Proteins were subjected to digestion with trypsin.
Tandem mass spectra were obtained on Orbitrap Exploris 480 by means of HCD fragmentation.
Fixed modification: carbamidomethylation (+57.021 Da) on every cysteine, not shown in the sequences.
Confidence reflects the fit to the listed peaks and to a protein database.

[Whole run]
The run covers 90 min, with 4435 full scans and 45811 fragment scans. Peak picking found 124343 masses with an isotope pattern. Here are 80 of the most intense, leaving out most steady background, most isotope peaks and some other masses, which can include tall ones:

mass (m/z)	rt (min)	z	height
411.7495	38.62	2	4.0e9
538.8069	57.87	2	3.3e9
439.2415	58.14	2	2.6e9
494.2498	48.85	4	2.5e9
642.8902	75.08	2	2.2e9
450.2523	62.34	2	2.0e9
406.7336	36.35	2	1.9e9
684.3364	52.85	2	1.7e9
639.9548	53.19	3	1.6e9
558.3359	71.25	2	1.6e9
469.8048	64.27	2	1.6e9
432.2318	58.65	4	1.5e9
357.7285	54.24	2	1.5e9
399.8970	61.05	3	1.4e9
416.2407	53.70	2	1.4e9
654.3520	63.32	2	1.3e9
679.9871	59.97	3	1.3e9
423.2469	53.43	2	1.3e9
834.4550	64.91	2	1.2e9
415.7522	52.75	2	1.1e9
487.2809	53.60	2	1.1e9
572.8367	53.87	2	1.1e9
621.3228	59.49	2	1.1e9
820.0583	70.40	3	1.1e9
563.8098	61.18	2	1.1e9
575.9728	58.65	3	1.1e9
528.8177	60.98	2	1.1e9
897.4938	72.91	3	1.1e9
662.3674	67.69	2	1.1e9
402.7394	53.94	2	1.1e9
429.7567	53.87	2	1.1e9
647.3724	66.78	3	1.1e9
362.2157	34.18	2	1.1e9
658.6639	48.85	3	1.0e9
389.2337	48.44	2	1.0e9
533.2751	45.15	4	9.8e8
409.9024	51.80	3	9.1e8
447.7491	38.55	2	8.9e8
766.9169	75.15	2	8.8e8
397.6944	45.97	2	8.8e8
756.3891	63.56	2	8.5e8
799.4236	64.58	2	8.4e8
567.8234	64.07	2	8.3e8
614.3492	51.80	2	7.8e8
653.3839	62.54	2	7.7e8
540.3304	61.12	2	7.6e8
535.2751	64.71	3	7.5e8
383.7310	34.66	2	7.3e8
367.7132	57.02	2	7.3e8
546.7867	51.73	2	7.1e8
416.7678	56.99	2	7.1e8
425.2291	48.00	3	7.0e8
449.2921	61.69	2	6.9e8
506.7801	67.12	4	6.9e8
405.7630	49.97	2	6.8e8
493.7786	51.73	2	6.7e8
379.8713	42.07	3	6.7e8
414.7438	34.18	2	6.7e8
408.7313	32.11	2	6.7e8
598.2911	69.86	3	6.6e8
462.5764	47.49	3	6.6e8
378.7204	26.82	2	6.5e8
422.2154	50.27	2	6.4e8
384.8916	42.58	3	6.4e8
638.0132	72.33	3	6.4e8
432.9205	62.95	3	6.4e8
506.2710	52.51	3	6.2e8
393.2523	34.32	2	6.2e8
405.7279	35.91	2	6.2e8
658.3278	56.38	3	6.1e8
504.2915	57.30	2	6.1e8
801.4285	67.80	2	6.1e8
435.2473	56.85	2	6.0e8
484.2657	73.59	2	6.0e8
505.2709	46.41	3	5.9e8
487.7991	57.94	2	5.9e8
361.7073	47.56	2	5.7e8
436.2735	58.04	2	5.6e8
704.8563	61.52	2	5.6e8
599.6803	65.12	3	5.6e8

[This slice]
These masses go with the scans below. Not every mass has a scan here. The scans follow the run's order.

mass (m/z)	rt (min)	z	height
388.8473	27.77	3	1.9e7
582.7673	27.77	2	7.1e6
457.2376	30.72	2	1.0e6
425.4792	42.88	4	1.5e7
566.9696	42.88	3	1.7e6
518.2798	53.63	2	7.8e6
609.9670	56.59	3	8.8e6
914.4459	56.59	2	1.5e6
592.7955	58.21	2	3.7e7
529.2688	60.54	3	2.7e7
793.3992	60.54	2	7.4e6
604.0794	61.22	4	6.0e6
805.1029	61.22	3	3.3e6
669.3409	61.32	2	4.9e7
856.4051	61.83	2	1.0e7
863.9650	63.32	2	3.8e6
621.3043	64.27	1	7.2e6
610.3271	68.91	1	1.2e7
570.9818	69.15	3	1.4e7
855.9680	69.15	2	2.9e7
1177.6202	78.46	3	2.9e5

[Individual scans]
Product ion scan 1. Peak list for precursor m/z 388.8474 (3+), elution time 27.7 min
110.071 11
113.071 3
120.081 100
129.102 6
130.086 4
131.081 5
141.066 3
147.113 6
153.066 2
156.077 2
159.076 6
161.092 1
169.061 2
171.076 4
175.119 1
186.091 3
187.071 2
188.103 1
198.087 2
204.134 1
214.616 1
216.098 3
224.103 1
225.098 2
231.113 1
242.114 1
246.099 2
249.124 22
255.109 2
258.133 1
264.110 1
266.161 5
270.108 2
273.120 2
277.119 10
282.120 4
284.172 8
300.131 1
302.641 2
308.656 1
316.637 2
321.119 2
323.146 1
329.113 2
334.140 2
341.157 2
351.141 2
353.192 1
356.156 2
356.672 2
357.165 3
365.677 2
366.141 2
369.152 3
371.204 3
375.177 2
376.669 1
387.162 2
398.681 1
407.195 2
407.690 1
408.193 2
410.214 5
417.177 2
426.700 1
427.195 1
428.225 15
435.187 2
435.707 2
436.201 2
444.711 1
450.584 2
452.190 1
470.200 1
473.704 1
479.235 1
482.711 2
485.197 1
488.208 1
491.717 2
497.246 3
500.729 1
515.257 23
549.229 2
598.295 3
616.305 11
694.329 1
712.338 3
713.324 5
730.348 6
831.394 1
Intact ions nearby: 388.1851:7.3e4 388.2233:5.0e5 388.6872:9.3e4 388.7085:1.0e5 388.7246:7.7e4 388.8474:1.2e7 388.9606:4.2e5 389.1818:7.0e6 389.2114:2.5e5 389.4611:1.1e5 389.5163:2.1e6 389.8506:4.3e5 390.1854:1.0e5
Interpreted peaks:
m/z 147.11: y1 +K
m/z 284.17: y2 +H
m/z 371.20: y3 +S
m/z 428.23: y4 +G
m/z 214.62: y4 2+
m/z 515.26: y5 +S
m/z 258.13: y5 2+
m/z 616.31: y6 +T
m/z 308.66: y6 2+
m/z 730.35: y7 +N
m/z 365.68: y7 2+
m/z 831.39: y8 +T
m/z 444.71: y9 2+ +G
m/z 277.12: b2 +FE
m/z 334.14: b3 +G
m/z 435.19: b4 +T
m/z 549.23: b5 +N
m/z 129.10: y1-H2O
m/z 130.09: y1-NH3
m/z 266.16: y2-H2O
m/z 353.19: y3-H2O
m/z 410.21: y4-H2O
m/z 497.25: y5-H2O
m/z 598.30: y6-H2O
m/z 712.34: y7-H2O
m/z 713.32: y7-NH3
m/z 356.67: y7-H2O 2+
m/z 357.17: y7-NH3 2+
m/z 407.20: y8-H2O 2+
m/z 407.69: y8-NH3 2+
m/z 435.71: y9-H2O 2+
m/z 436.20: y9-NH3 2+
m/z 417.18: b4-H2O
m/z 249.12: a2
m/z 131.08: internal GT-CO
m/z 141.07: internal GT-H2O
m/z 159.08: internal GT
m/z 169.06: internal EG-H2O
m/z 187.07: internal EG
m/z 188.10: internal TN-CO
m/z 198.09: internal TN-H2O
m/z 216.10: internal TN
m/z 225.10: internal SH
m/z 255.11: internal GTN-H2O
m/z 264.11: internal GSH-H2O
m/z 273.12: internal GTN
m/z 282.12: internal GSH
m/z 369.15: internal SGSH
m/z 110.07: imm(H)
m/z 120.08: imm(F)
ID: FEGTNTSGSHK [secure]

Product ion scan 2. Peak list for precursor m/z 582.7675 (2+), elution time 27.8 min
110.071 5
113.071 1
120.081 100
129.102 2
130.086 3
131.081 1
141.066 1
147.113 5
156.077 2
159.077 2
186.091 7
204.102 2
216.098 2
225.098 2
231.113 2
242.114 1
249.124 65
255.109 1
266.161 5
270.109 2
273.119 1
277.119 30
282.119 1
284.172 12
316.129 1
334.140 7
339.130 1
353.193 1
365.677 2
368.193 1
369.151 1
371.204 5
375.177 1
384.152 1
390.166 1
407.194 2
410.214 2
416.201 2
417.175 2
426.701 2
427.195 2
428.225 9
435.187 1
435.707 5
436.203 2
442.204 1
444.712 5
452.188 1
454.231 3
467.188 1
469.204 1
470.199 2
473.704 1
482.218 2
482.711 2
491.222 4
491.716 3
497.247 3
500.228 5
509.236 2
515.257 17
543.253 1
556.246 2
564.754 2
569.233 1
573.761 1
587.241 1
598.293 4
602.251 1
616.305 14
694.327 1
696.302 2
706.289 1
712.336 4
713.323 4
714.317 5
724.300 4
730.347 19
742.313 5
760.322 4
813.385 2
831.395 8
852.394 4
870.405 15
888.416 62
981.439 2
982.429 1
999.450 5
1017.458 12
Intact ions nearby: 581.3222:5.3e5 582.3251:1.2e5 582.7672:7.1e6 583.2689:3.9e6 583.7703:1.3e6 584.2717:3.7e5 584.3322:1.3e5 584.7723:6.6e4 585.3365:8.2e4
The same neutral mass as scan 1, at another charge and at about the same time. The peaks in common include scan 1's y3, y4, y5, y6, y7, y7 2+, y8 and y9 2+.
Interpreted peaks:
m/z 147.11: y1 +K
m/z 284.17: y2 +H
m/z 371.20: y3 +S
m/z 428.23: y4 +G
m/z 515.26: y5 +S
m/z 616.31: y6 +T
m/z 730.35: y7 +N
m/z 365.68: y7 2+
m/z 831.40: y8 +T
m/z 416.20: y8 2+
m/z 888.42: y9 +G
m/z 444.71: y9 2+
m/z 1017.46: y10 +E
m/z 509.24: y10 2+
m/z 277.12: b2 +FE
m/z 334.14: b3 +G
m/z 435.19: b4 +T
m/z 129.10: y1-H2O
m/z 130.09: y1-NH3
m/z 266.16: y2-H2O
m/z 353.19: y3-H2O
m/z 410.21: y4-H2O
m/z 497.25: y5-H2O
m/z 598.29: y6-H2O
m/z 712.34: y7-H2O
m/z 713.32: y7-NH3
m/z 813.39: y8-H2O
m/z 407.19: y8-H2O 2+
m/z 870.41: y9-H2O
m/z 435.71: y9-H2O 2+
m/z 436.20: y9-NH3 2+
m/z 999.45: y10-H2O
m/z 500.23: y10-H2O 2+
m/z 316.13: b3-H2O
m/z 417.18: b4-H2O
m/z 249.12: a2
m/z 573.76: p-H2O 2+
m/z 131.08: internal GT-CO
m/z 141.07: internal GT-H2O
m/z 159.08: internal GT
m/z 216.10: internal TN
m/z 225.10: internal SH
m/z 255.11: internal GTN-H2O
m/z 273.12: internal GTN
m/z 282.12: internal GSH
m/z 369.15: internal SGSH
m/z 110.07: imm(H)
m/z 120.08: imm(F)
ID: FEGTNTSGSHK [secure]

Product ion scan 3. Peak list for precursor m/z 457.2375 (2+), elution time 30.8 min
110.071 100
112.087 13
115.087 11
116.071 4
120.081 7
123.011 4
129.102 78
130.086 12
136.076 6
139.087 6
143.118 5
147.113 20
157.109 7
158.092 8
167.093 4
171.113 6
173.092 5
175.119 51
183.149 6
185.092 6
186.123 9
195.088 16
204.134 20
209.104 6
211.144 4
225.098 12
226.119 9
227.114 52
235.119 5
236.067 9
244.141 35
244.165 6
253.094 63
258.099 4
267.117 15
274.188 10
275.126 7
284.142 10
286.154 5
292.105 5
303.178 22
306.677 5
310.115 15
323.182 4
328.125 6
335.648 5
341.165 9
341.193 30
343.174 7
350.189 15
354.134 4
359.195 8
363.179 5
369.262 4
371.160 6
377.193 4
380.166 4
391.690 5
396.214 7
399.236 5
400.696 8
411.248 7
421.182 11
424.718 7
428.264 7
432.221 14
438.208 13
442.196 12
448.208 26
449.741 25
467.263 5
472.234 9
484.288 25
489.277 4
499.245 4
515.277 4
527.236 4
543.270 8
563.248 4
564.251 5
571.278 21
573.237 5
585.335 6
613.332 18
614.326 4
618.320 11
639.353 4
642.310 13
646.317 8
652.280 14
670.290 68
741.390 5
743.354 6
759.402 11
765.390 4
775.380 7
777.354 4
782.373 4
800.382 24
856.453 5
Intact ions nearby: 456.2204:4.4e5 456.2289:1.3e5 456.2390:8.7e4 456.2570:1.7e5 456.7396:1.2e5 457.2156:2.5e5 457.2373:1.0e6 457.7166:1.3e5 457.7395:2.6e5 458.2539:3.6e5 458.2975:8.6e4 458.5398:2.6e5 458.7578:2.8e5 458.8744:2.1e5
Interpreted peaks:
m/z 175.12: y1 +R
m/z 274.19: y2 +V
m/z 411.25: y3 +H
m/z 571.28: y4 +C
m/z 642.31: y5 +A
m/z 800.38: y7 +GT
m/z 400.70: y7 2+
m/z 171.11: b2 +LG
m/z 157.11: y1-H2O
m/z 158.09: y1-NH3
m/z 363.18: y6-H2O 2+
m/z 782.37: y7-H2O
m/z 391.69: y7-H2O 2+
m/z 143.12: a2
m/z 244.17: a3
m/z 110.07: imm(H)
m/z 112.09: imm(R-NH3)
ID: LGTACHVR [secure]

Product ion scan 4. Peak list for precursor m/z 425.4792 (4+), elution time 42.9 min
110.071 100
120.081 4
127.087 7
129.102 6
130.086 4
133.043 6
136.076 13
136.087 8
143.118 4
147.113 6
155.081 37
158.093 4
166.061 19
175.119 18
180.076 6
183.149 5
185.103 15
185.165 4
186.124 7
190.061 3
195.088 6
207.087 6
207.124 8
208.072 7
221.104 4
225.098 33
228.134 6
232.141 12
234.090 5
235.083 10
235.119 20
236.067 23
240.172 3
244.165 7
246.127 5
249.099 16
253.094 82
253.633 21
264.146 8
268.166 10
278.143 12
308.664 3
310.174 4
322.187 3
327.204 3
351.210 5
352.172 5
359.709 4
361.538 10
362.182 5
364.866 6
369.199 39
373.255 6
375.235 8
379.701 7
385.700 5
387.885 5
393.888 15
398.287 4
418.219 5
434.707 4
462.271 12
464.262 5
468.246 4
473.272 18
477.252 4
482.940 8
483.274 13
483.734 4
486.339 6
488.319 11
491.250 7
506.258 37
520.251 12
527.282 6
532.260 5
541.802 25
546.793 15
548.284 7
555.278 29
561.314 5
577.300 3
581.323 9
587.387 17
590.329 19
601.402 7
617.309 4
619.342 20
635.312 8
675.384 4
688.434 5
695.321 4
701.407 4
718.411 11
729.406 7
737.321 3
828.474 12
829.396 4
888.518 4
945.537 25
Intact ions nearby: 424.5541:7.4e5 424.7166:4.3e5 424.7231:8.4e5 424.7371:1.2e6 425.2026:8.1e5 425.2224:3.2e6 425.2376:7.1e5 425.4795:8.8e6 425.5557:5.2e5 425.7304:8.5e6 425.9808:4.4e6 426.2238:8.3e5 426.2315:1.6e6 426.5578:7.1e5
Interpreted peaks:
m/z 175.12: y1 +R
m/z 232.14: y2 +G
m/z 369.20: y3 +H
m/z 185.10: y3 2+
m/z 506.26: y4 +H
m/z 253.63: y4 2+
m/z 619.34: y5 +I
m/z 310.17: y5 2+
m/z 718.41: y6 +V
m/z 359.71: y6 2+
m/z 888.52: y8 +GL
m/z 945.54: y9 +G
m/z 473.27: y9 2+
m/z 541.80: y10 2+ +H
m/z 361.54: y10 3+
m/z 590.33: y11 2+ +P
m/z 393.89: y11 3+
m/z 675.38: y13 2+ +GL
m/z 482.94: y14 3+ +P
m/z 253.09: b2 +DH
m/z 520.25: b5 +PGL
m/z 617.31: b6 +P
m/z 434.71: b9 2+ +HGG
m/z 491.25: b10 2+ +L
m/z 158.09: y1-NH3
m/z 352.17: y3-NH3
m/z 235.08: b2-H2O
m/z 225.10: a2
m/z 127.09: internal PG-CO
m/z 155.08: internal PG
m/z 195.09: internal HG
m/z 207.12: internal HP-CO
m/z 228.13: internal GGL
m/z 235.12: internal HP
m/z 268.17: internal PGL
m/z 327.20: internal GGLV
m/z 561.31: internal PHGGLV
m/z 110.07: imm(H)
m/z 483.27: y14 3+ M+1
ID: DHPGLPHGGLVIHHGR [secure]

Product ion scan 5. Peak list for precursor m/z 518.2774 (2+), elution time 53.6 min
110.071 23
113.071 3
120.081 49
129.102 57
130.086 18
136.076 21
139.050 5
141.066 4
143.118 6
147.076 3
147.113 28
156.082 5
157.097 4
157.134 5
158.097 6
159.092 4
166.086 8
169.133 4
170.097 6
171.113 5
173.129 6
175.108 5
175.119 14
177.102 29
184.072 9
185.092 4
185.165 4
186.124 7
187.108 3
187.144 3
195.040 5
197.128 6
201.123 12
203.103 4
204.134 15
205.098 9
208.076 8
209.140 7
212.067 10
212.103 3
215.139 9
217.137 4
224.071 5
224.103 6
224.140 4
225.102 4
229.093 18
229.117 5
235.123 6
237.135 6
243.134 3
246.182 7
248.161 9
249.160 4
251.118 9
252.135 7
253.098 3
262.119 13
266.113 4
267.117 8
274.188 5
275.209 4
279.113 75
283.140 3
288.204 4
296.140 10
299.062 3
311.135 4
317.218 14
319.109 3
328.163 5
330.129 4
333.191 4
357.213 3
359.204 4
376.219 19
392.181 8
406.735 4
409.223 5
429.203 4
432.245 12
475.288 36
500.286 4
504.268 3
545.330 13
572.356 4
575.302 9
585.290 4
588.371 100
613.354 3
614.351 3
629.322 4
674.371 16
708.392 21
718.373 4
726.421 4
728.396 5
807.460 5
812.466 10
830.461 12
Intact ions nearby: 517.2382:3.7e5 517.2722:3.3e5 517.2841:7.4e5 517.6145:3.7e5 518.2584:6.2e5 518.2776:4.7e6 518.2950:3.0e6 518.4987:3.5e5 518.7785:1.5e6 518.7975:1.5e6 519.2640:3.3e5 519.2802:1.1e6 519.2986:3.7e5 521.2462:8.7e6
Interpreted peaks:
m/z 147.11: y1 +K
m/z 204.13: y2 +G
m/z 317.22: y3 +L
m/z 432.25: y4 +D
m/z 545.33: y5 +I
m/z 708.39: y6 +Y
m/z 807.46: y7 +V
m/z 229.09: b2 +NN
m/z 328.16: b3 +V
m/z 129.10: y1-H2O
m/z 130.09: y1-NH3
m/z 186.12: y2-H2O
m/z 187.11: y2-NH3
m/z 212.07: b2-NH3
m/z 311.14: b3-NH3
m/z 136.08: imm(Y)
ID: NNVYIDLGK [secure]
Likely co-fragmented peptide: GFGVVAEEVK (2+, m/z 517.78): b2 205.10, y2 246.18, b3 262.12, y4 504.27, y5 575.30, y6 674.37, y8 830.46

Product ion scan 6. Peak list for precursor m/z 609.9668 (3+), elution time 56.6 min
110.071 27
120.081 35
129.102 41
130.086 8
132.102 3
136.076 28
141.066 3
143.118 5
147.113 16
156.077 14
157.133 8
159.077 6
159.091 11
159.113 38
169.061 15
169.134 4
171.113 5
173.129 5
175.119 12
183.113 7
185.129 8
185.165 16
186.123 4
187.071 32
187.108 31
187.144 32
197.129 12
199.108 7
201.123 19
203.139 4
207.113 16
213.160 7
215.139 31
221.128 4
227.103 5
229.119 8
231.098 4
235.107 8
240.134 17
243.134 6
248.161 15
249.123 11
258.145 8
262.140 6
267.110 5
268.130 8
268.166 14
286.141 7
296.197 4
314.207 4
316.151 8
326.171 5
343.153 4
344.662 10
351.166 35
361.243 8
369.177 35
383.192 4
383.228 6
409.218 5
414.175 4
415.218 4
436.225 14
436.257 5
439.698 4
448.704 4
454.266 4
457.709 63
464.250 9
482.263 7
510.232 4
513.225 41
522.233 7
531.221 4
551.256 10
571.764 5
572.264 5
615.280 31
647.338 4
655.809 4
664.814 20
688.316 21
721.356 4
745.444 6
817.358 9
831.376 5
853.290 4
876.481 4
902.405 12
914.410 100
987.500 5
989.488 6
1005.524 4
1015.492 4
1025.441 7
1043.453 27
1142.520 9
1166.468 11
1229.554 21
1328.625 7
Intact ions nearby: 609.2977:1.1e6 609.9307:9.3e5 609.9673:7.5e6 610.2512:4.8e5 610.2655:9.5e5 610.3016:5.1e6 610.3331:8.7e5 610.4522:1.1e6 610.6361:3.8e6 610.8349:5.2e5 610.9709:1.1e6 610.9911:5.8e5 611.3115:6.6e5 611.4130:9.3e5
Interpreted peaks:
m/z 175.12: y1 +R
m/z 436.23: y3 +FN
m/z 551.26: y4 +D
m/z 688.32: y5 +H
m/z 344.66: y5 2+
m/z 817.36: y6 +E
m/z 914.41: y7 +P
m/z 457.71: y7 2+
m/z 1043.45: y8 +E
m/z 522.23: y8 2+
m/z 1142.52: y9 +V
m/z 571.76: y9 2+
m/z 1229.55: y10 +S
m/z 615.28: y10 2+
m/z 1328.63: y11 +V
m/z 664.81: y11 2+
m/z 721.36: y12 2+ +L
m/z 187.07: b2 +EG
m/z 286.14: b3 +V
m/z 448.70: y7-H2O 2+
m/z 1025.44: y8-H2O
m/z 513.23: y8-H2O 2+
m/z 655.81: y11-H2O 2+
m/z 169.06: b2-H2O
m/z 268.13: b3-H2O
m/z 369.18: b4-H2O
m/z 482.26: b5-H2O
m/z 159.08: a2
m/z 258.15: a3
m/z 159.11: internal VS-CO
m/z 173.13: internal VT-CO
m/z 183.11: internal VT-H2O
m/z 185.17: internal LV-CO
m/z 187.11: internal VS
m/z 187.14: internal TL-CO
m/z 197.13: internal TL-H2O
m/z 199.11: internal EP-CO
m/z 201.12: internal VT
m/z 213.16: internal LV
m/z 215.14: internal TL
m/z 227.10: internal EP
m/z 229.12: internal VE
m/z 267.11: internal EH
m/z 296.20: internal VTL-H2O
m/z 314.21: internal VTL
m/z 316.15: internal SVE
m/z 326.17: internal VEP
m/z 415.22: internal VSVE
m/z 110.07: imm(H)
m/z 120.08: imm(F)
m/z 572.26: y9 2+ M+1
ID: EGVTLVSVEPEHDFNR [secure]

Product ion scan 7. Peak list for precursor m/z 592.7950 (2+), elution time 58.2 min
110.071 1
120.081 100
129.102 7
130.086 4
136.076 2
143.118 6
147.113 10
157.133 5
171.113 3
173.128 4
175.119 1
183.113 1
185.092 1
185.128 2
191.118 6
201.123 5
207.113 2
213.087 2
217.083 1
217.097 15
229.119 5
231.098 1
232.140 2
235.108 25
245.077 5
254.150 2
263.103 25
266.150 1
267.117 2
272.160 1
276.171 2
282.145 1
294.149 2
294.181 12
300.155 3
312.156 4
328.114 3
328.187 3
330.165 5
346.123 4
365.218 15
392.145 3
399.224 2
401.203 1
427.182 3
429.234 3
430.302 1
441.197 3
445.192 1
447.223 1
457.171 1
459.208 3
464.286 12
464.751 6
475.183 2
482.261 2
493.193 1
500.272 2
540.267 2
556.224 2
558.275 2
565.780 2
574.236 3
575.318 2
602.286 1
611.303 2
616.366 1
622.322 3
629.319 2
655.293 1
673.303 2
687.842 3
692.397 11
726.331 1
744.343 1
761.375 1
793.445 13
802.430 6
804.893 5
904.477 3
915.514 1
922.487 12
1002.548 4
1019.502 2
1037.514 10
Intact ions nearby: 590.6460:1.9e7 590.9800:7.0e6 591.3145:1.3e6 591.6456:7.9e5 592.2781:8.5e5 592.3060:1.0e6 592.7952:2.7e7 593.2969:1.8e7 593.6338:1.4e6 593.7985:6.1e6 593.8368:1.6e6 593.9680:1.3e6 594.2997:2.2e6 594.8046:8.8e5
Interpreted peaks:
m/z 147.11: y1 +K
m/z 294.18: y2 +F
m/z 365.22: y3 +A
m/z 464.29: y4 +V
m/z 692.40: y6 +VE
m/z 793.45: y7 +T
m/z 922.49: y8 +E
m/z 1037.51: y9 +D
m/z 263.10: b2 +FD
m/z 392.15: b3 +E
m/z 493.19: b4 +T
m/z 129.10: y1-H2O
m/z 130.09: y1-NH3
m/z 276.17: y2-H2O
m/z 575.32: y5-H2O
m/z 904.48: y8-H2O
m/z 1019.50: y9-H2O
m/z 475.18: b4-H2O
m/z 235.11: a2
m/z 143.12: internal VA-CO
m/z 171.11: internal VA
m/z 173.13: internal TV-CO
m/z 183.11: internal TV-H2O
m/z 201.12: internal TV
m/z 213.09: internal ET-H2O
m/z 217.08: internal DE-CO
m/z 229.12: internal VE
m/z 231.10: internal ET
m/z 245.08: internal DE
m/z 282.15: internal EVA-H2O
m/z 300.16: internal EVA
m/z 312.16: internal ETV-H2O
m/z 328.11: internal DET-H2O
m/z 328.19: internal VEV
m/z 330.17: internal ETV
m/z 346.12: internal DET
m/z 399.22: internal VEVA
m/z 429.23: internal TVEV
m/z 445.19: internal DETV
m/z 447.22: internal EVAF
m/z 459.21: internal ETVE
m/z 120.08: imm(F)
ID: FDETVEVAFK [secure]

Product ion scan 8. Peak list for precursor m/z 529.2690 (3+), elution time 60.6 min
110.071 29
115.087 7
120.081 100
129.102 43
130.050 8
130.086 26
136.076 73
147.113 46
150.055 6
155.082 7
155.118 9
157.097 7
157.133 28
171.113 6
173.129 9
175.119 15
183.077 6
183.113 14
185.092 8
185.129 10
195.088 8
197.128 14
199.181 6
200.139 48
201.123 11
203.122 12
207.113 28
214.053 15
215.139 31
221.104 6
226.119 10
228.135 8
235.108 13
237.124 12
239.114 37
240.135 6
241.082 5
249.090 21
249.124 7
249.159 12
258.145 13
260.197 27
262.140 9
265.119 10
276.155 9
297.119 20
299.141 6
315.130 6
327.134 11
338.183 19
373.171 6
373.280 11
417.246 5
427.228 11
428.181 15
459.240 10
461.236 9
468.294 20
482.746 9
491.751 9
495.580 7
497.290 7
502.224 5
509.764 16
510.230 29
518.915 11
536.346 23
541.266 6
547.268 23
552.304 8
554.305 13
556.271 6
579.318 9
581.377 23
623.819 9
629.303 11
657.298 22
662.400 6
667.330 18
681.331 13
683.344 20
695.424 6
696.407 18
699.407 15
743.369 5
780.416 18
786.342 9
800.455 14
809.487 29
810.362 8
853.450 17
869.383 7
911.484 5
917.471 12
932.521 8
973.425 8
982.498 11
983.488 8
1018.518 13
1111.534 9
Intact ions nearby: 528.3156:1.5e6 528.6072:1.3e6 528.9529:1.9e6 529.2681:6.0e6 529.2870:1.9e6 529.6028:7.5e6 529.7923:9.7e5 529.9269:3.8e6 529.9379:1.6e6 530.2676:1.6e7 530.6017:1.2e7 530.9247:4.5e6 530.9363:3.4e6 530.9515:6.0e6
Interpreted peaks:
m/z 147.11: y1 +K
m/z 260.20: y2 +L
m/z 373.28: y3 +I
m/z 536.35: y4 +Y
m/z 699.41: y5 +Y
m/z 800.46: y6 +T
m/z 239.11: b2 +TH
m/z 338.18: b3 +V
m/z 510.23: b5 +GD
m/z 657.30: b6 +F
m/z 786.34: b7 +E
m/z 129.10: y1-H2O
m/z 130.09: y1-NH3
m/z 911.48: y7-H2O
m/z 221.10: b2-H2O
m/z 869.38: b8-H2O
m/z 629.30: a6
m/z 428.18: internal TYY
m/z 541.27: internal TYYI
m/z 110.07: imm(H)
m/z 120.08: imm(F)
m/z 136.08: imm(Y)
ID: THVGDFETYYILK [secure]

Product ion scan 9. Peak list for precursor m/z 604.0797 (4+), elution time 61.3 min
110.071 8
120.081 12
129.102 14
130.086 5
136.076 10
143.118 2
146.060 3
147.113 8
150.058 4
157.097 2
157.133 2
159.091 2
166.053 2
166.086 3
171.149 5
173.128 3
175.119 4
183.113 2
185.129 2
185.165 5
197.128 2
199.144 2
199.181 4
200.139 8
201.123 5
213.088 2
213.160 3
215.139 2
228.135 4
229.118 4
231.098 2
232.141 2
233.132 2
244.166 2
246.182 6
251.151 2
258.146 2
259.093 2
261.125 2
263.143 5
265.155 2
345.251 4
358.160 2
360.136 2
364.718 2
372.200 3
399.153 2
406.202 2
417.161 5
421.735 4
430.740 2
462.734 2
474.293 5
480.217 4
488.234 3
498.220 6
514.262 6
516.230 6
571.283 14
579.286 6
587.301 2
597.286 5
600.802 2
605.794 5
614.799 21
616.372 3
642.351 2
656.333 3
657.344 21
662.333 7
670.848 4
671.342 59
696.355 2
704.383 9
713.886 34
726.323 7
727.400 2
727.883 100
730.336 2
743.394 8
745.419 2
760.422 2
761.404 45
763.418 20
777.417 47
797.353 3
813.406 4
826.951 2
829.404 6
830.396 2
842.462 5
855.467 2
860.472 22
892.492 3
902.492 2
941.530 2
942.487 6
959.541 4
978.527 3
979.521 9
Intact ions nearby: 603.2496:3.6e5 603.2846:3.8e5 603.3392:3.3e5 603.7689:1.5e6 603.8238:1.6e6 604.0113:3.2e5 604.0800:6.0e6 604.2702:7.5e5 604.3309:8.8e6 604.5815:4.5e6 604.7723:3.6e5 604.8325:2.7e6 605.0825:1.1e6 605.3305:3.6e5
Interpreted peaks:
m/z 147.11: y1 +K
m/z 246.18: y2 +V
m/z 345.25: y3 +V
m/z 173.13: y3 2+
m/z 474.29: y4 +E
m/z 704.38: y6 +TE
m/z 761.40: y7 +G
m/z 860.47: y8 +V
m/z 430.74: y8 2+
m/z 959.54: y9 +V
m/z 514.26: b4
m/z 813.41: b7 +LAD
m/z 571.28: b10 2+ +RGD
m/z 614.80: b11 2+ +S
m/z 671.34: b12 2+ +L
m/z 727.88: b13 2+ +L
m/z 777.42: b14 2+ +V
m/z 826.95: b15 2+ +V
m/z 855.47: b16 2+ +G
m/z 129.10: y1-H2O
m/z 130.09: y1-NH3
m/z 743.39: y7-H2O
m/z 372.20: y7-H2O 2+
m/z 842.46: y8-H2O
m/z 421.74: y8-H2O 2+
m/z 941.53: y9-H2O
m/z 713.89: y14-H2O 2+
m/z 605.79: b11-H2O 2+
m/z 662.33: b12-H2O 2+
m/z 157.10: internal VG
m/z 157.13: internal LA-CO
m/z 171.15: internal VV-CO
m/z 183.11: internal SL-H2O
m/z 185.13: internal LA
m/z 185.17: internal LV-CO
m/z 199.14: internal VV
m/z 201.12: internal SL
m/z 213.09: internal TE-H2O
m/z 213.16: internal LV
m/z 229.12: internal DL
m/z 231.10: internal TE
m/z 258.15: internal VGT
m/z 259.09: internal EE
m/z 358.16: internal EDL
m/z 417.16: internal GTEE
ID: IREDLADRGDSLLVVGTEEVVK [secure]

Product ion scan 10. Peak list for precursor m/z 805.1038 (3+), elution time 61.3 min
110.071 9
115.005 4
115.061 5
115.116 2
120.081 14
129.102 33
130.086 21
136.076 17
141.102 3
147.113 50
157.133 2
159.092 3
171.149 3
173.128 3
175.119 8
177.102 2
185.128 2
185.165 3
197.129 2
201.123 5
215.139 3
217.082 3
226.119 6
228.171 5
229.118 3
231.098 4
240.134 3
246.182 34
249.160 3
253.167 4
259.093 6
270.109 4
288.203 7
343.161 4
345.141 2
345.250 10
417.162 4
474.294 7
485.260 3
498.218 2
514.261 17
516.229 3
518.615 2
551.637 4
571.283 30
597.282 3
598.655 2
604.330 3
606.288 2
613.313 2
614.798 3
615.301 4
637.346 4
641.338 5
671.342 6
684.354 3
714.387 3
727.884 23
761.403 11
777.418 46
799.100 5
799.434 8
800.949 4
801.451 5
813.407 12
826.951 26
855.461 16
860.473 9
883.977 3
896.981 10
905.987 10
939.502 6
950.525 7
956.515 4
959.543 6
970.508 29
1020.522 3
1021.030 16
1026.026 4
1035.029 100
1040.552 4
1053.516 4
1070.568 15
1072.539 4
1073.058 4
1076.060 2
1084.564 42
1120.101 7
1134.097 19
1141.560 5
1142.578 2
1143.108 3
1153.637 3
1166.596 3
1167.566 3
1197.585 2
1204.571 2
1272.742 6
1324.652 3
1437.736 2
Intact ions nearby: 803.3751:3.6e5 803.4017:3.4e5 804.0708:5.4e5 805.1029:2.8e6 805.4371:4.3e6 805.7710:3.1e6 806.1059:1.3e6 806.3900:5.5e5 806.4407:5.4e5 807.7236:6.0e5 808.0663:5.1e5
Same neutral mass as scan 9, at another charge and at about the same time. The peaks in common include that scan's y1, y2, y3, y3 2+, y4, y7, y8 and y9.
Interpreted peaks:
m/z 147.11: y1 +K
m/z 246.18: y2 +V
m/z 345.25: y3 +V
m/z 173.13: y3 2+
m/z 474.29: y4 +E
m/z 761.40: y7 +GTE
m/z 860.47: y8 +V
m/z 959.54: y9 +V
m/z 1272.74: y12 +SLL
m/z 800.95: y15 2+ +RGD
m/z 950.53: y18 2+ +LAD
m/z 514.26: b4
m/z 813.41: b7 +LAD
m/z 485.26: b8 2+ +R
m/z 1141.56: b10 +GD
m/z 571.28: b10 2+
m/z 614.80: b11 2+ +S
m/z 671.34: b12 2+ +L
m/z 727.88: b13 2+ +L
m/z 777.42: b14 2+ +V
m/z 826.95: b15 2+ +V
m/z 855.46: b16 2+ +G
m/z 905.99: b17 2+ +T
m/z 970.51: b18 2+ +E
m/z 1035.03: b19 2+ +E
m/z 1084.56: b20 2+ +V
m/z 1134.10: b21 2+ +V
m/z 129.10: y1-H2O
m/z 130.09: y1-NH3
m/z 228.17: y2-H2O
m/z 714.39: y14-NH3 2+
m/z 253.17: b2-NH3
m/z 606.29: b11-NH3 2+
m/z 1324.65: b12-NH3
m/z 1437.74: b13-NH3
m/z 896.98: b17-H2O 2+
m/z 1026.03: b19-H2O 2+
m/z 1076.06: b20-NH3 2+
m/z 799.10: p-H2O 3+
m/z 799.43: p-NH3 3+
m/z 157.13: internal LA-CO
m/z 185.13: internal LA
m/z 201.12: internal SL
m/z 229.12: internal DL
m/z 231.10: internal TE
m/z 259.09: internal EE
m/z 417.16: internal GTEE
m/z 615.30: b11 2+ M+1
m/z 801.45: y15 2+ M+1
ID: IREDLADRGDSLLVVGTEEVVK [secure]

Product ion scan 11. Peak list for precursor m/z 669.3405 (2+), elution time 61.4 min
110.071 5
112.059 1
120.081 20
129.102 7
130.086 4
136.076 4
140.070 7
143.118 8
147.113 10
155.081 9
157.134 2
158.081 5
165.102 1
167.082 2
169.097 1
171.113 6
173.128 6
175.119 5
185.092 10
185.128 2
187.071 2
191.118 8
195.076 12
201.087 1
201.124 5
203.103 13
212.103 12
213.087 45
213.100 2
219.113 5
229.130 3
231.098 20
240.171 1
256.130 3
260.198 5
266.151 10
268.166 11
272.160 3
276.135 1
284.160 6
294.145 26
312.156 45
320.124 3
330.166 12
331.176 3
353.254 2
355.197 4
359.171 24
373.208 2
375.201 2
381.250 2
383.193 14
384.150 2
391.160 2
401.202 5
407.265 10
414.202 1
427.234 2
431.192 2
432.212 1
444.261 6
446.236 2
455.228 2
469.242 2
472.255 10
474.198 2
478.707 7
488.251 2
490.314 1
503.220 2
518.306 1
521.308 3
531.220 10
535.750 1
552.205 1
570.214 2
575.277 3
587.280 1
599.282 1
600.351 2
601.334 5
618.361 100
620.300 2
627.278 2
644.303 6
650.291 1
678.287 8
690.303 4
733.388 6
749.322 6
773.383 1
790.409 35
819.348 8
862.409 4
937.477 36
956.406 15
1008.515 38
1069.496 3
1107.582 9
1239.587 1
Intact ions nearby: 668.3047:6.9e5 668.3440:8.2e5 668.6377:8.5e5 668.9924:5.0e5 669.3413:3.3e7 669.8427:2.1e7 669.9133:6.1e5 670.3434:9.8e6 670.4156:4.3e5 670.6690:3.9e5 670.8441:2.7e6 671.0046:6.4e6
Interpreted peaks:
m/z 147.11: y1 +K
m/z 260.20: y2 +I
m/z 407.27: y3 +F
m/z 521.31: y4 +N
m/z 618.36: y5 +P
m/z 733.39: y6 +D
m/z 790.41: y7 +G
m/z 937.48: y8 +F
m/z 469.24: y8 2+
m/z 1008.52: y9 +A
m/z 1107.58: y10 +V
m/z 231.10: b2 +ET
m/z 330.17: b3 +V
m/z 401.20: b4 +A
m/z 129.10: y1-H2O
m/z 130.09: y1-NH3
m/z 601.33: y5-NH3
m/z 773.38: y7-NH3
m/z 213.09: b2-H2O
m/z 312.16: b3-H2O
m/z 383.19: b4-H2O
m/z 587.28: b6-H2O
m/z 203.10: a2
m/z 373.21: a4
m/z 143.12: internal VA-CO
m/z 171.11: internal VA
m/z 173.13: internal TV-CO
m/z 191.12: internal AF-CO
m/z 201.12: internal TV
m/z 212.10: internal PN
m/z 219.11: internal AF
m/z 272.16: internal TVA
m/z 276.14: internal AFG
m/z 320.12: internal FGD
m/z 359.17: internal PNF
m/z 375.20: internal NFI
m/z 384.15: internal GDPN
m/z 391.16: internal AFGD
m/z 472.26: internal PNFI
m/z 474.20: internal DPNF
m/z 120.08: imm(F)
ID: ETVAFGDPNFIK [secure]

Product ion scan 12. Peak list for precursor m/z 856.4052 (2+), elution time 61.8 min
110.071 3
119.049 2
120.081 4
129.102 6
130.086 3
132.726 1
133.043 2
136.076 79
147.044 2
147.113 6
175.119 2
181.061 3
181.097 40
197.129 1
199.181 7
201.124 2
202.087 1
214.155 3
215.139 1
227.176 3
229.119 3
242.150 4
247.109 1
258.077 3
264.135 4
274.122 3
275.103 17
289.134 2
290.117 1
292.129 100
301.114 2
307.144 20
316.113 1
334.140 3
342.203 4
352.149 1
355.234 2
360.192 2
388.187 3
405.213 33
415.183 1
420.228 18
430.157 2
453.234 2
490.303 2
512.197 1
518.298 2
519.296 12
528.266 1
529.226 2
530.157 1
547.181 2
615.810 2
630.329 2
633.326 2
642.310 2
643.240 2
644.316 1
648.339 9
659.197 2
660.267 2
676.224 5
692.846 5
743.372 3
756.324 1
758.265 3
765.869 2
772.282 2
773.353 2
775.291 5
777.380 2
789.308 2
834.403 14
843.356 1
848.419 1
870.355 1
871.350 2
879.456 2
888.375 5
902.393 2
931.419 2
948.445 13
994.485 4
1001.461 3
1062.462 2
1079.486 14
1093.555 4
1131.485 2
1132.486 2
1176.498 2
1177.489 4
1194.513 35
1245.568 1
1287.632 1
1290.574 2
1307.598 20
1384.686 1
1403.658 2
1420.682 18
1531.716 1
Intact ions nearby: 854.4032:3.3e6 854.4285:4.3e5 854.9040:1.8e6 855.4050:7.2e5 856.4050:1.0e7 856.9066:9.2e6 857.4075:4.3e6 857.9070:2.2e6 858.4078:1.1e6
Interpreted peaks:
m/z 147.11: y1 +K
m/z 307.14: y2 +C
m/z 420.23: y3 +L
m/z 519.30: y4 +V
m/z 648.34: y5 +E
m/z 777.38: y6 +E
m/z 834.40: y7 +G
m/z 948.45: y8 +N
m/z 1079.49: y9 +M
m/z 1194.51: y10 +D
m/z 1307.60: y11 +I
m/z 1420.68: y12 +L
m/z 292.13: b2 +YQ
m/z 405.21: b3 +L
m/z 518.30: b4 +I
m/z 633.33: b5 +D
m/z 129.10: y1-H2O
m/z 130.09: y1-NH3
m/z 289.13: y2-H2O
m/z 290.12: y2-NH3
m/z 630.33: y5-H2O
m/z 931.42: y8-NH3
m/z 1062.46: y9-NH3
m/z 1177.49: y10-NH3
m/z 1290.57: y11-NH3
m/z 1403.66: y12-NH3
m/z 1531.72: y13-NH3
m/z 765.87: y13-H2O 2+
m/z 275.10: b2-NH3
m/z 388.19: b3-NH3
m/z 1176.50: b10-NH3
m/z 264.14: a2
m/z 490.30: a4
m/z 199.18: internal LI-CO
m/z 201.12: internal ID-CO
m/z 214.16: internal QL-CO
m/z 227.18: internal LI
m/z 229.12: internal ID
m/z 242.15: internal QL
m/z 274.12: internal LC
m/z 301.11: internal NGE
m/z 316.11: internal GEE
m/z 342.20: internal LID
m/z 355.23: internal QLI
m/z 415.18: internal GEEV
m/z 430.16: internal NGEE
m/z 133.04: imm(C(cam))
m/z 136.08: imm(Y)
ID: YQLIDMNGEEVLCK [secure]

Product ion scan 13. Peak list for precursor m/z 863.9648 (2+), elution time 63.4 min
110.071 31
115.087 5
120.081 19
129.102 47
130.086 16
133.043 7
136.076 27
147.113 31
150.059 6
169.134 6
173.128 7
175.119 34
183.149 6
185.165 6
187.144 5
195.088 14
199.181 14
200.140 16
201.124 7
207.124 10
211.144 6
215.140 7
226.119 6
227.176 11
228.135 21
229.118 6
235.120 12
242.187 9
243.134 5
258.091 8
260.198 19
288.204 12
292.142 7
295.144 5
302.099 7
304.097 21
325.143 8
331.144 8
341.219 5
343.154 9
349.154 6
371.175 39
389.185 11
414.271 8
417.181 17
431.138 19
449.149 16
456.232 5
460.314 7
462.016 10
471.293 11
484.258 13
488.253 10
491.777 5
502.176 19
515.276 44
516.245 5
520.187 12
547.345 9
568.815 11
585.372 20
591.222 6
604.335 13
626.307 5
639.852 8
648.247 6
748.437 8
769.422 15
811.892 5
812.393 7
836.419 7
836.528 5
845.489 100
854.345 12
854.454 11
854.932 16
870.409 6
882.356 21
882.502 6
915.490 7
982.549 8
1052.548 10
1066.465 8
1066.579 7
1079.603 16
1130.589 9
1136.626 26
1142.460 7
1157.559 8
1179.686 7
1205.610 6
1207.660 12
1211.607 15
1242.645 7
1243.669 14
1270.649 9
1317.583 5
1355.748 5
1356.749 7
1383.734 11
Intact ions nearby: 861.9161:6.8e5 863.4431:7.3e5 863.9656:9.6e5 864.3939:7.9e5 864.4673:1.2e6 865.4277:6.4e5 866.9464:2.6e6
Interpreted peaks:
m/z 147.11: y1 +K
m/z 471.29: y4 +PQV
m/z 769.42: y7 +PNS
m/z 882.50: y8 +L
m/z 515.28: y9 2+ +M(+15.99)
m/z 1130.59: y10 +T
m/z 1243.67: y11 +I
m/z 1356.75: y12 +I
m/z 258.09: b2 +CP
m/z 371.18: b3 +L
m/z 484.26: b4 +I
m/z 129.10: y1-H2O
m/z 130.09: y1-NH3
m/z 133.04: a1
ID: CPLIITM(+15.99)LPNSPQVK [secure]

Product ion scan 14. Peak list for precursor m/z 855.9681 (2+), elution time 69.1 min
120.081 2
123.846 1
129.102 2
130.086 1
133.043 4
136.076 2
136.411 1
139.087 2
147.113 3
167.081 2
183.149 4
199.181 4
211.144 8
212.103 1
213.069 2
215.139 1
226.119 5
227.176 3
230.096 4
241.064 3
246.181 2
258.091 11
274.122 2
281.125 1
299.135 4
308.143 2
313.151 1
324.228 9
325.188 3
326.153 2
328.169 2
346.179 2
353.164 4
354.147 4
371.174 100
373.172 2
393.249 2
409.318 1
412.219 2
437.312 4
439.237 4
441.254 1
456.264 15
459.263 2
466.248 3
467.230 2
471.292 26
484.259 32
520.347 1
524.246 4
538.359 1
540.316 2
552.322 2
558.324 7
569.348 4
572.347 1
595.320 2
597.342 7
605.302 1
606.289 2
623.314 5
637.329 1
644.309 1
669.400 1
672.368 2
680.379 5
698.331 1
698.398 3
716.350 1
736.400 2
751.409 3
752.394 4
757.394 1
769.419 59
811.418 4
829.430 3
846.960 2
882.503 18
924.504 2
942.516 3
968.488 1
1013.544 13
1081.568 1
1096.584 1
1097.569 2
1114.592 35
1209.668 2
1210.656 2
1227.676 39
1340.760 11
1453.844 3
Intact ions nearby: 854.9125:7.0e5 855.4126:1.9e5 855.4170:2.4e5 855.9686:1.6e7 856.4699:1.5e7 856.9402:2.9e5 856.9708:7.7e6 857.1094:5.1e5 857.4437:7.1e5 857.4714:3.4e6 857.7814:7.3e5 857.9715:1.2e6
Against scan 13, this peptide measures about 15.99 Da lighter. Shared peaks include scan 13's b2, b3, b4, y1, y4, y7 and y8. Shifted by that mass: scan 13's y10 to 1114.59, y11 to 1227.68, y12 to 1340.76.
Interpreted peaks:
m/z 147.11: y1 +K
m/z 246.18: y2 +V
m/z 471.29: y4 +PQ
m/z 558.32: y5 +S
m/z 672.37: y6 +N
m/z 769.42: y7 +P
m/z 882.50: y8 +L
m/z 1013.54: y9 +M
m/z 1114.59: y10 +T
m/z 1227.68: y11 +I
m/z 1340.76: y12 +I
m/z 1453.84: y13 +L
m/z 258.09: b2 +CP
m/z 371.17: b3 +L
m/z 484.26: b4 +I
m/z 597.34: b5 +I
m/z 829.43: b7 +TM
m/z 942.52: b8 +L
m/z 129.10: y1-H2O
m/z 130.09: y1-NH3
m/z 540.32: y5-H2O
m/z 751.41: y7-H2O
m/z 752.39: y7-NH3
m/z 1096.58: y10-H2O
m/z 1097.57: y10-NH3
m/z 1209.67: y11-H2O
m/z 1210.66: y11-NH3
m/z 353.16: b3-H2O
m/z 466.25: b4-H2O
m/z 680.38: b6-H2O
m/z 811.42: b7-H2O
m/z 924.50: b8-H2O
m/z 133.04: a1
m/z 230.10: a2
m/z 456.26: a4
m/z 569.35: a5
m/z 846.96: p-H2O 2+
m/z 183.15: internal PL-CO
m/z 199.18: internal LI-CO
m/z 211.14: internal PL
m/z 212.10: internal PN
m/z 215.14: internal IT
m/z 226.12: internal PQ
m/z 227.18: internal LI
m/z 281.13: internal PNS-H2O
m/z 299.14: internal PNS
m/z 313.15: internal SPQ
m/z 324.23: internal PLI
m/z 325.19: internal LPN
m/z 328.17: internal ITM-H2O
m/z 346.18: internal ITM
m/z 412.22: internal LPNS
m/z 437.31: internal PLII
m/z 459.26: internal IITM
m/z 524.25: internal PNSPQ
m/z 538.36: internal PLIIT
m/z 623.31: internal PNSPQV
m/z 669.40: internal PLIITM
ID: CPLIITMLPNSPQVK [secure]

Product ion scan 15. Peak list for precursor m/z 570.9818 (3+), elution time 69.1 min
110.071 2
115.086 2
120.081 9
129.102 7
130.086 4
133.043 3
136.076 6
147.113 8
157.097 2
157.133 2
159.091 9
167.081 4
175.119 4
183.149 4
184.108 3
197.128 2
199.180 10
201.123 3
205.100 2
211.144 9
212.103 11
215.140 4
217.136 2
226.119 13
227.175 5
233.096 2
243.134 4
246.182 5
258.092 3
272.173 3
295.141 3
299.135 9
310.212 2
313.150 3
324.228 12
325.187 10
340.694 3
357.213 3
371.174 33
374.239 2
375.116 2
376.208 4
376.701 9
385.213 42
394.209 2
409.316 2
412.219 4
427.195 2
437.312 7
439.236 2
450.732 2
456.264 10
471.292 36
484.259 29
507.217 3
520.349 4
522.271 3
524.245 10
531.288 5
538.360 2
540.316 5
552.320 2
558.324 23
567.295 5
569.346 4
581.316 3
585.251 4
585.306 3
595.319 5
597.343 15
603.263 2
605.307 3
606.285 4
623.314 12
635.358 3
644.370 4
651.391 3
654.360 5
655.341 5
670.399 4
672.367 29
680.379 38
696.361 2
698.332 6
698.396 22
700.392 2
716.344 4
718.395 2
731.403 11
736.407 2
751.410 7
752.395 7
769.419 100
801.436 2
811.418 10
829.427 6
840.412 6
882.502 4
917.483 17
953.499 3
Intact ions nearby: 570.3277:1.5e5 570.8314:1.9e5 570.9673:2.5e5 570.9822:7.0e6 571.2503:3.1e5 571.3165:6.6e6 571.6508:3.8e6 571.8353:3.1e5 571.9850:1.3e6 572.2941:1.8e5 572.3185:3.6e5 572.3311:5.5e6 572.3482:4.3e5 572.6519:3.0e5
Same neutral mass as scan 14, in a different charge state and at about the same time. The peaks in common include scan 14's b7, y1, y2, y4, y5, y6, y7 and y8.
Interpreted peaks:
m/z 147.11: y1 +K
m/z 246.18: y2 +V
m/z 374.24: y3 +Q
m/z 471.29: y4 +P
m/z 558.32: y5 +S
m/z 672.37: y6 +N
m/z 769.42: y7 +P
m/z 385.21: y7 2+
m/z 882.50: y8 +L
m/z 258.09: b2 +CP
m/z 371.17: b3 +L
m/z 484.26: b4 +I
m/z 597.34: b5 +I
m/z 698.40: b6 +T
m/z 829.43: b7 +M
m/z 129.10: y1-H2O
m/z 130.09: y1-NH3
m/z 357.21: y3-NH3
m/z 540.32: y5-H2O
m/z 654.36: y6-H2O
m/z 655.34: y6-NH3
m/z 751.41: y7-H2O
m/z 752.40: y7-NH3
m/z 376.21: y7-H2O 2+
m/z 376.70: y7-NH3 2+
m/z 680.38: b6-H2O
m/z 811.42: b7-H2O
m/z 133.04: a1
m/z 456.26: a4
m/z 569.35: a5
m/z 670.40: a6
m/z 801.44: a7
m/z 183.15: internal PL-CO
m/z 184.11: internal PN-CO
m/z 197.13: internal IT-H2O
m/z 199.18: internal LI-CO
m/z 205.10: internal TM-CO
m/z 211.14: internal PL
m/z 212.10: internal PN
m/z 215.14: internal IT
m/z 226.12: internal PQ
m/z 227.18: internal LI
m/z 233.10: internal TM
m/z 295.14: internal SPQ-H2O
m/z 299.14: internal PNS
m/z 313.15: internal SPQ
m/z 324.23: internal PLI
m/z 325.19: internal LPN
m/z 412.22: internal LPNS
m/z 427.20: internal NSPQ
m/z 437.31: internal PLII
m/z 524.25: internal PNSPQ
m/z 538.36: internal PLIIT
m/z 623.31: internal PNSPQV
ID: CPLIITMLPNSPQVK [secure]

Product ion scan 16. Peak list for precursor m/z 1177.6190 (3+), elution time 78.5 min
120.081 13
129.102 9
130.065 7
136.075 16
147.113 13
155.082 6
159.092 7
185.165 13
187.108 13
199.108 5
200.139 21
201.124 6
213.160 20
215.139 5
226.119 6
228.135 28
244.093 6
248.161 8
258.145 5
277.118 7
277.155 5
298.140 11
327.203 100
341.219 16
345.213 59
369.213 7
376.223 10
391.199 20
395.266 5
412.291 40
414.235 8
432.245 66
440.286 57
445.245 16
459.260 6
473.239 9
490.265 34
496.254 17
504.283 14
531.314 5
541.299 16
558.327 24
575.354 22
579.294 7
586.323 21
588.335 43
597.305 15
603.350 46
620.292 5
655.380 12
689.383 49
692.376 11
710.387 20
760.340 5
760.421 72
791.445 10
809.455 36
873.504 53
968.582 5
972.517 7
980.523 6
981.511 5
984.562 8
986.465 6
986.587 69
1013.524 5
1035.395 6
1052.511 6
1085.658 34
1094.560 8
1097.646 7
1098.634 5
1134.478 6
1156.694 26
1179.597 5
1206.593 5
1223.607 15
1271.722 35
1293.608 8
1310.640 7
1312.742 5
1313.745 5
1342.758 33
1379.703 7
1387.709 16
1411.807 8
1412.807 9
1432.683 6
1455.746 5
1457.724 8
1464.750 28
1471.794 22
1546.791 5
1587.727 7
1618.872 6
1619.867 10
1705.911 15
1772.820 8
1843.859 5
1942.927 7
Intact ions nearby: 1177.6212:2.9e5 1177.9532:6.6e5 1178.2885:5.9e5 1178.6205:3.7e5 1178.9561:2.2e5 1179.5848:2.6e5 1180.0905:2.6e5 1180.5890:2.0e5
Interpreted peaks:
m/z 147.11: y1 +K
m/z 248.16: y2 +T
m/z 345.21: y3 +P
m/z 432.25: y4 +S
m/z 531.31: y5 +V
m/z 588.34: y6 +G
m/z 689.38: y7 +T
m/z 760.42: y8 +A
m/z 873.50: y9 +L
m/z 986.59: y10 +I
m/z 1085.66: y11 +V
m/z 1156.69: y12 +A
m/z 1271.72: y13 +D
m/z 1342.76: y14 +A
m/z 1471.79: y15 +E
m/z 1618.87: y16 +F
m/z 1705.91: y17 +S
m/z 1387.71: y27 2+
m/z 1464.75: y29 2+ +PG
m/z 213.16: b2 +VL
m/z 327.20: b3 +N
m/z 440.29: b4 +I
m/z 603.35: b5 +Y
m/z 1312.74: b12
m/z 1411.81: b13 +V
m/z 129.10: y1-H2O
m/z 414.24: y4-H2O
m/z 968.58: y10-H2O
m/z 1455.75: y29-H2O 2+
m/z 586.32: b5-NH3
m/z 185.17: a2
m/z 412.29: a4
m/z 575.35: a5
m/z 155.08: internal PG
m/z 187.11: internal VS
m/z 199.11: internal PT
m/z 200.14: internal LN-CO
m/z 215.14: internal TL
m/z 228.14: internal LN
m/z 244.09: internal NE
m/z 258.15: internal TGV
m/z 277.12: internal FE
m/z 277.16: internal IY
m/z 341.22: internal LNI
m/z 391.20: internal NIY
m/z 459.26: internal PFTL
m/z 496.25: internal PGPPF
m/z 504.28: internal LNIY
m/z 558.33: internal PFTLV
m/z 597.31: internal PGPPFT
m/z 655.38: internal PPFTLV
m/z 120.08: imm(F)
m/z 136.08: imm(Y)
m/z 1313.75: b12 M+1
m/z 1412.81: b13 M+1
m/z 1619.87: y16 M+1
ID: VLNIYPGPPFTLVGNNESFEADAVILATGVSPTK [secure]

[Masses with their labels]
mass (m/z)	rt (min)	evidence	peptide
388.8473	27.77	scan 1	FEGTNTSGSHK
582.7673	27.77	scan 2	FEGTNTSGSHK
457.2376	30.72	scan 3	LGTACHVR
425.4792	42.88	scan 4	DHPGLPHGGLVIHHGR
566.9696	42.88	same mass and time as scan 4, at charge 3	DHPGLPHGGLVIHHGR
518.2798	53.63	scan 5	NNVYIDLGK
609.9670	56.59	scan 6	EGVTLVSVEPEHDFNR
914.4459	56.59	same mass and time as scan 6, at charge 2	EGVTLVSVEPEHDFNR
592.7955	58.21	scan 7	FDETVEVAFK
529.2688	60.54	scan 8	THVGDFETYYILK
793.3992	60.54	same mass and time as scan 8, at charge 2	THVGDFETYYILK
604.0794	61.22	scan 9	IREDLADRGDSLLVVGTEEVVK
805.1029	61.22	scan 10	IREDLADRGDSLLVVGTEEVVK
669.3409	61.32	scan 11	ETVAFGDPNFIK
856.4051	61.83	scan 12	YQLIDMNGEEVLCK
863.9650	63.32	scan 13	CPLIITM(+15.99)LPNSPQVK
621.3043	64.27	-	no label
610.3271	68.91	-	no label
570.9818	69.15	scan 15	CPLIITMLPNSPQVK
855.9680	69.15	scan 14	CPLIITMLPNSPQVK
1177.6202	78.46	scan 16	VLNIYPGPPFTLVGNNESFEADAVILATGVSPTK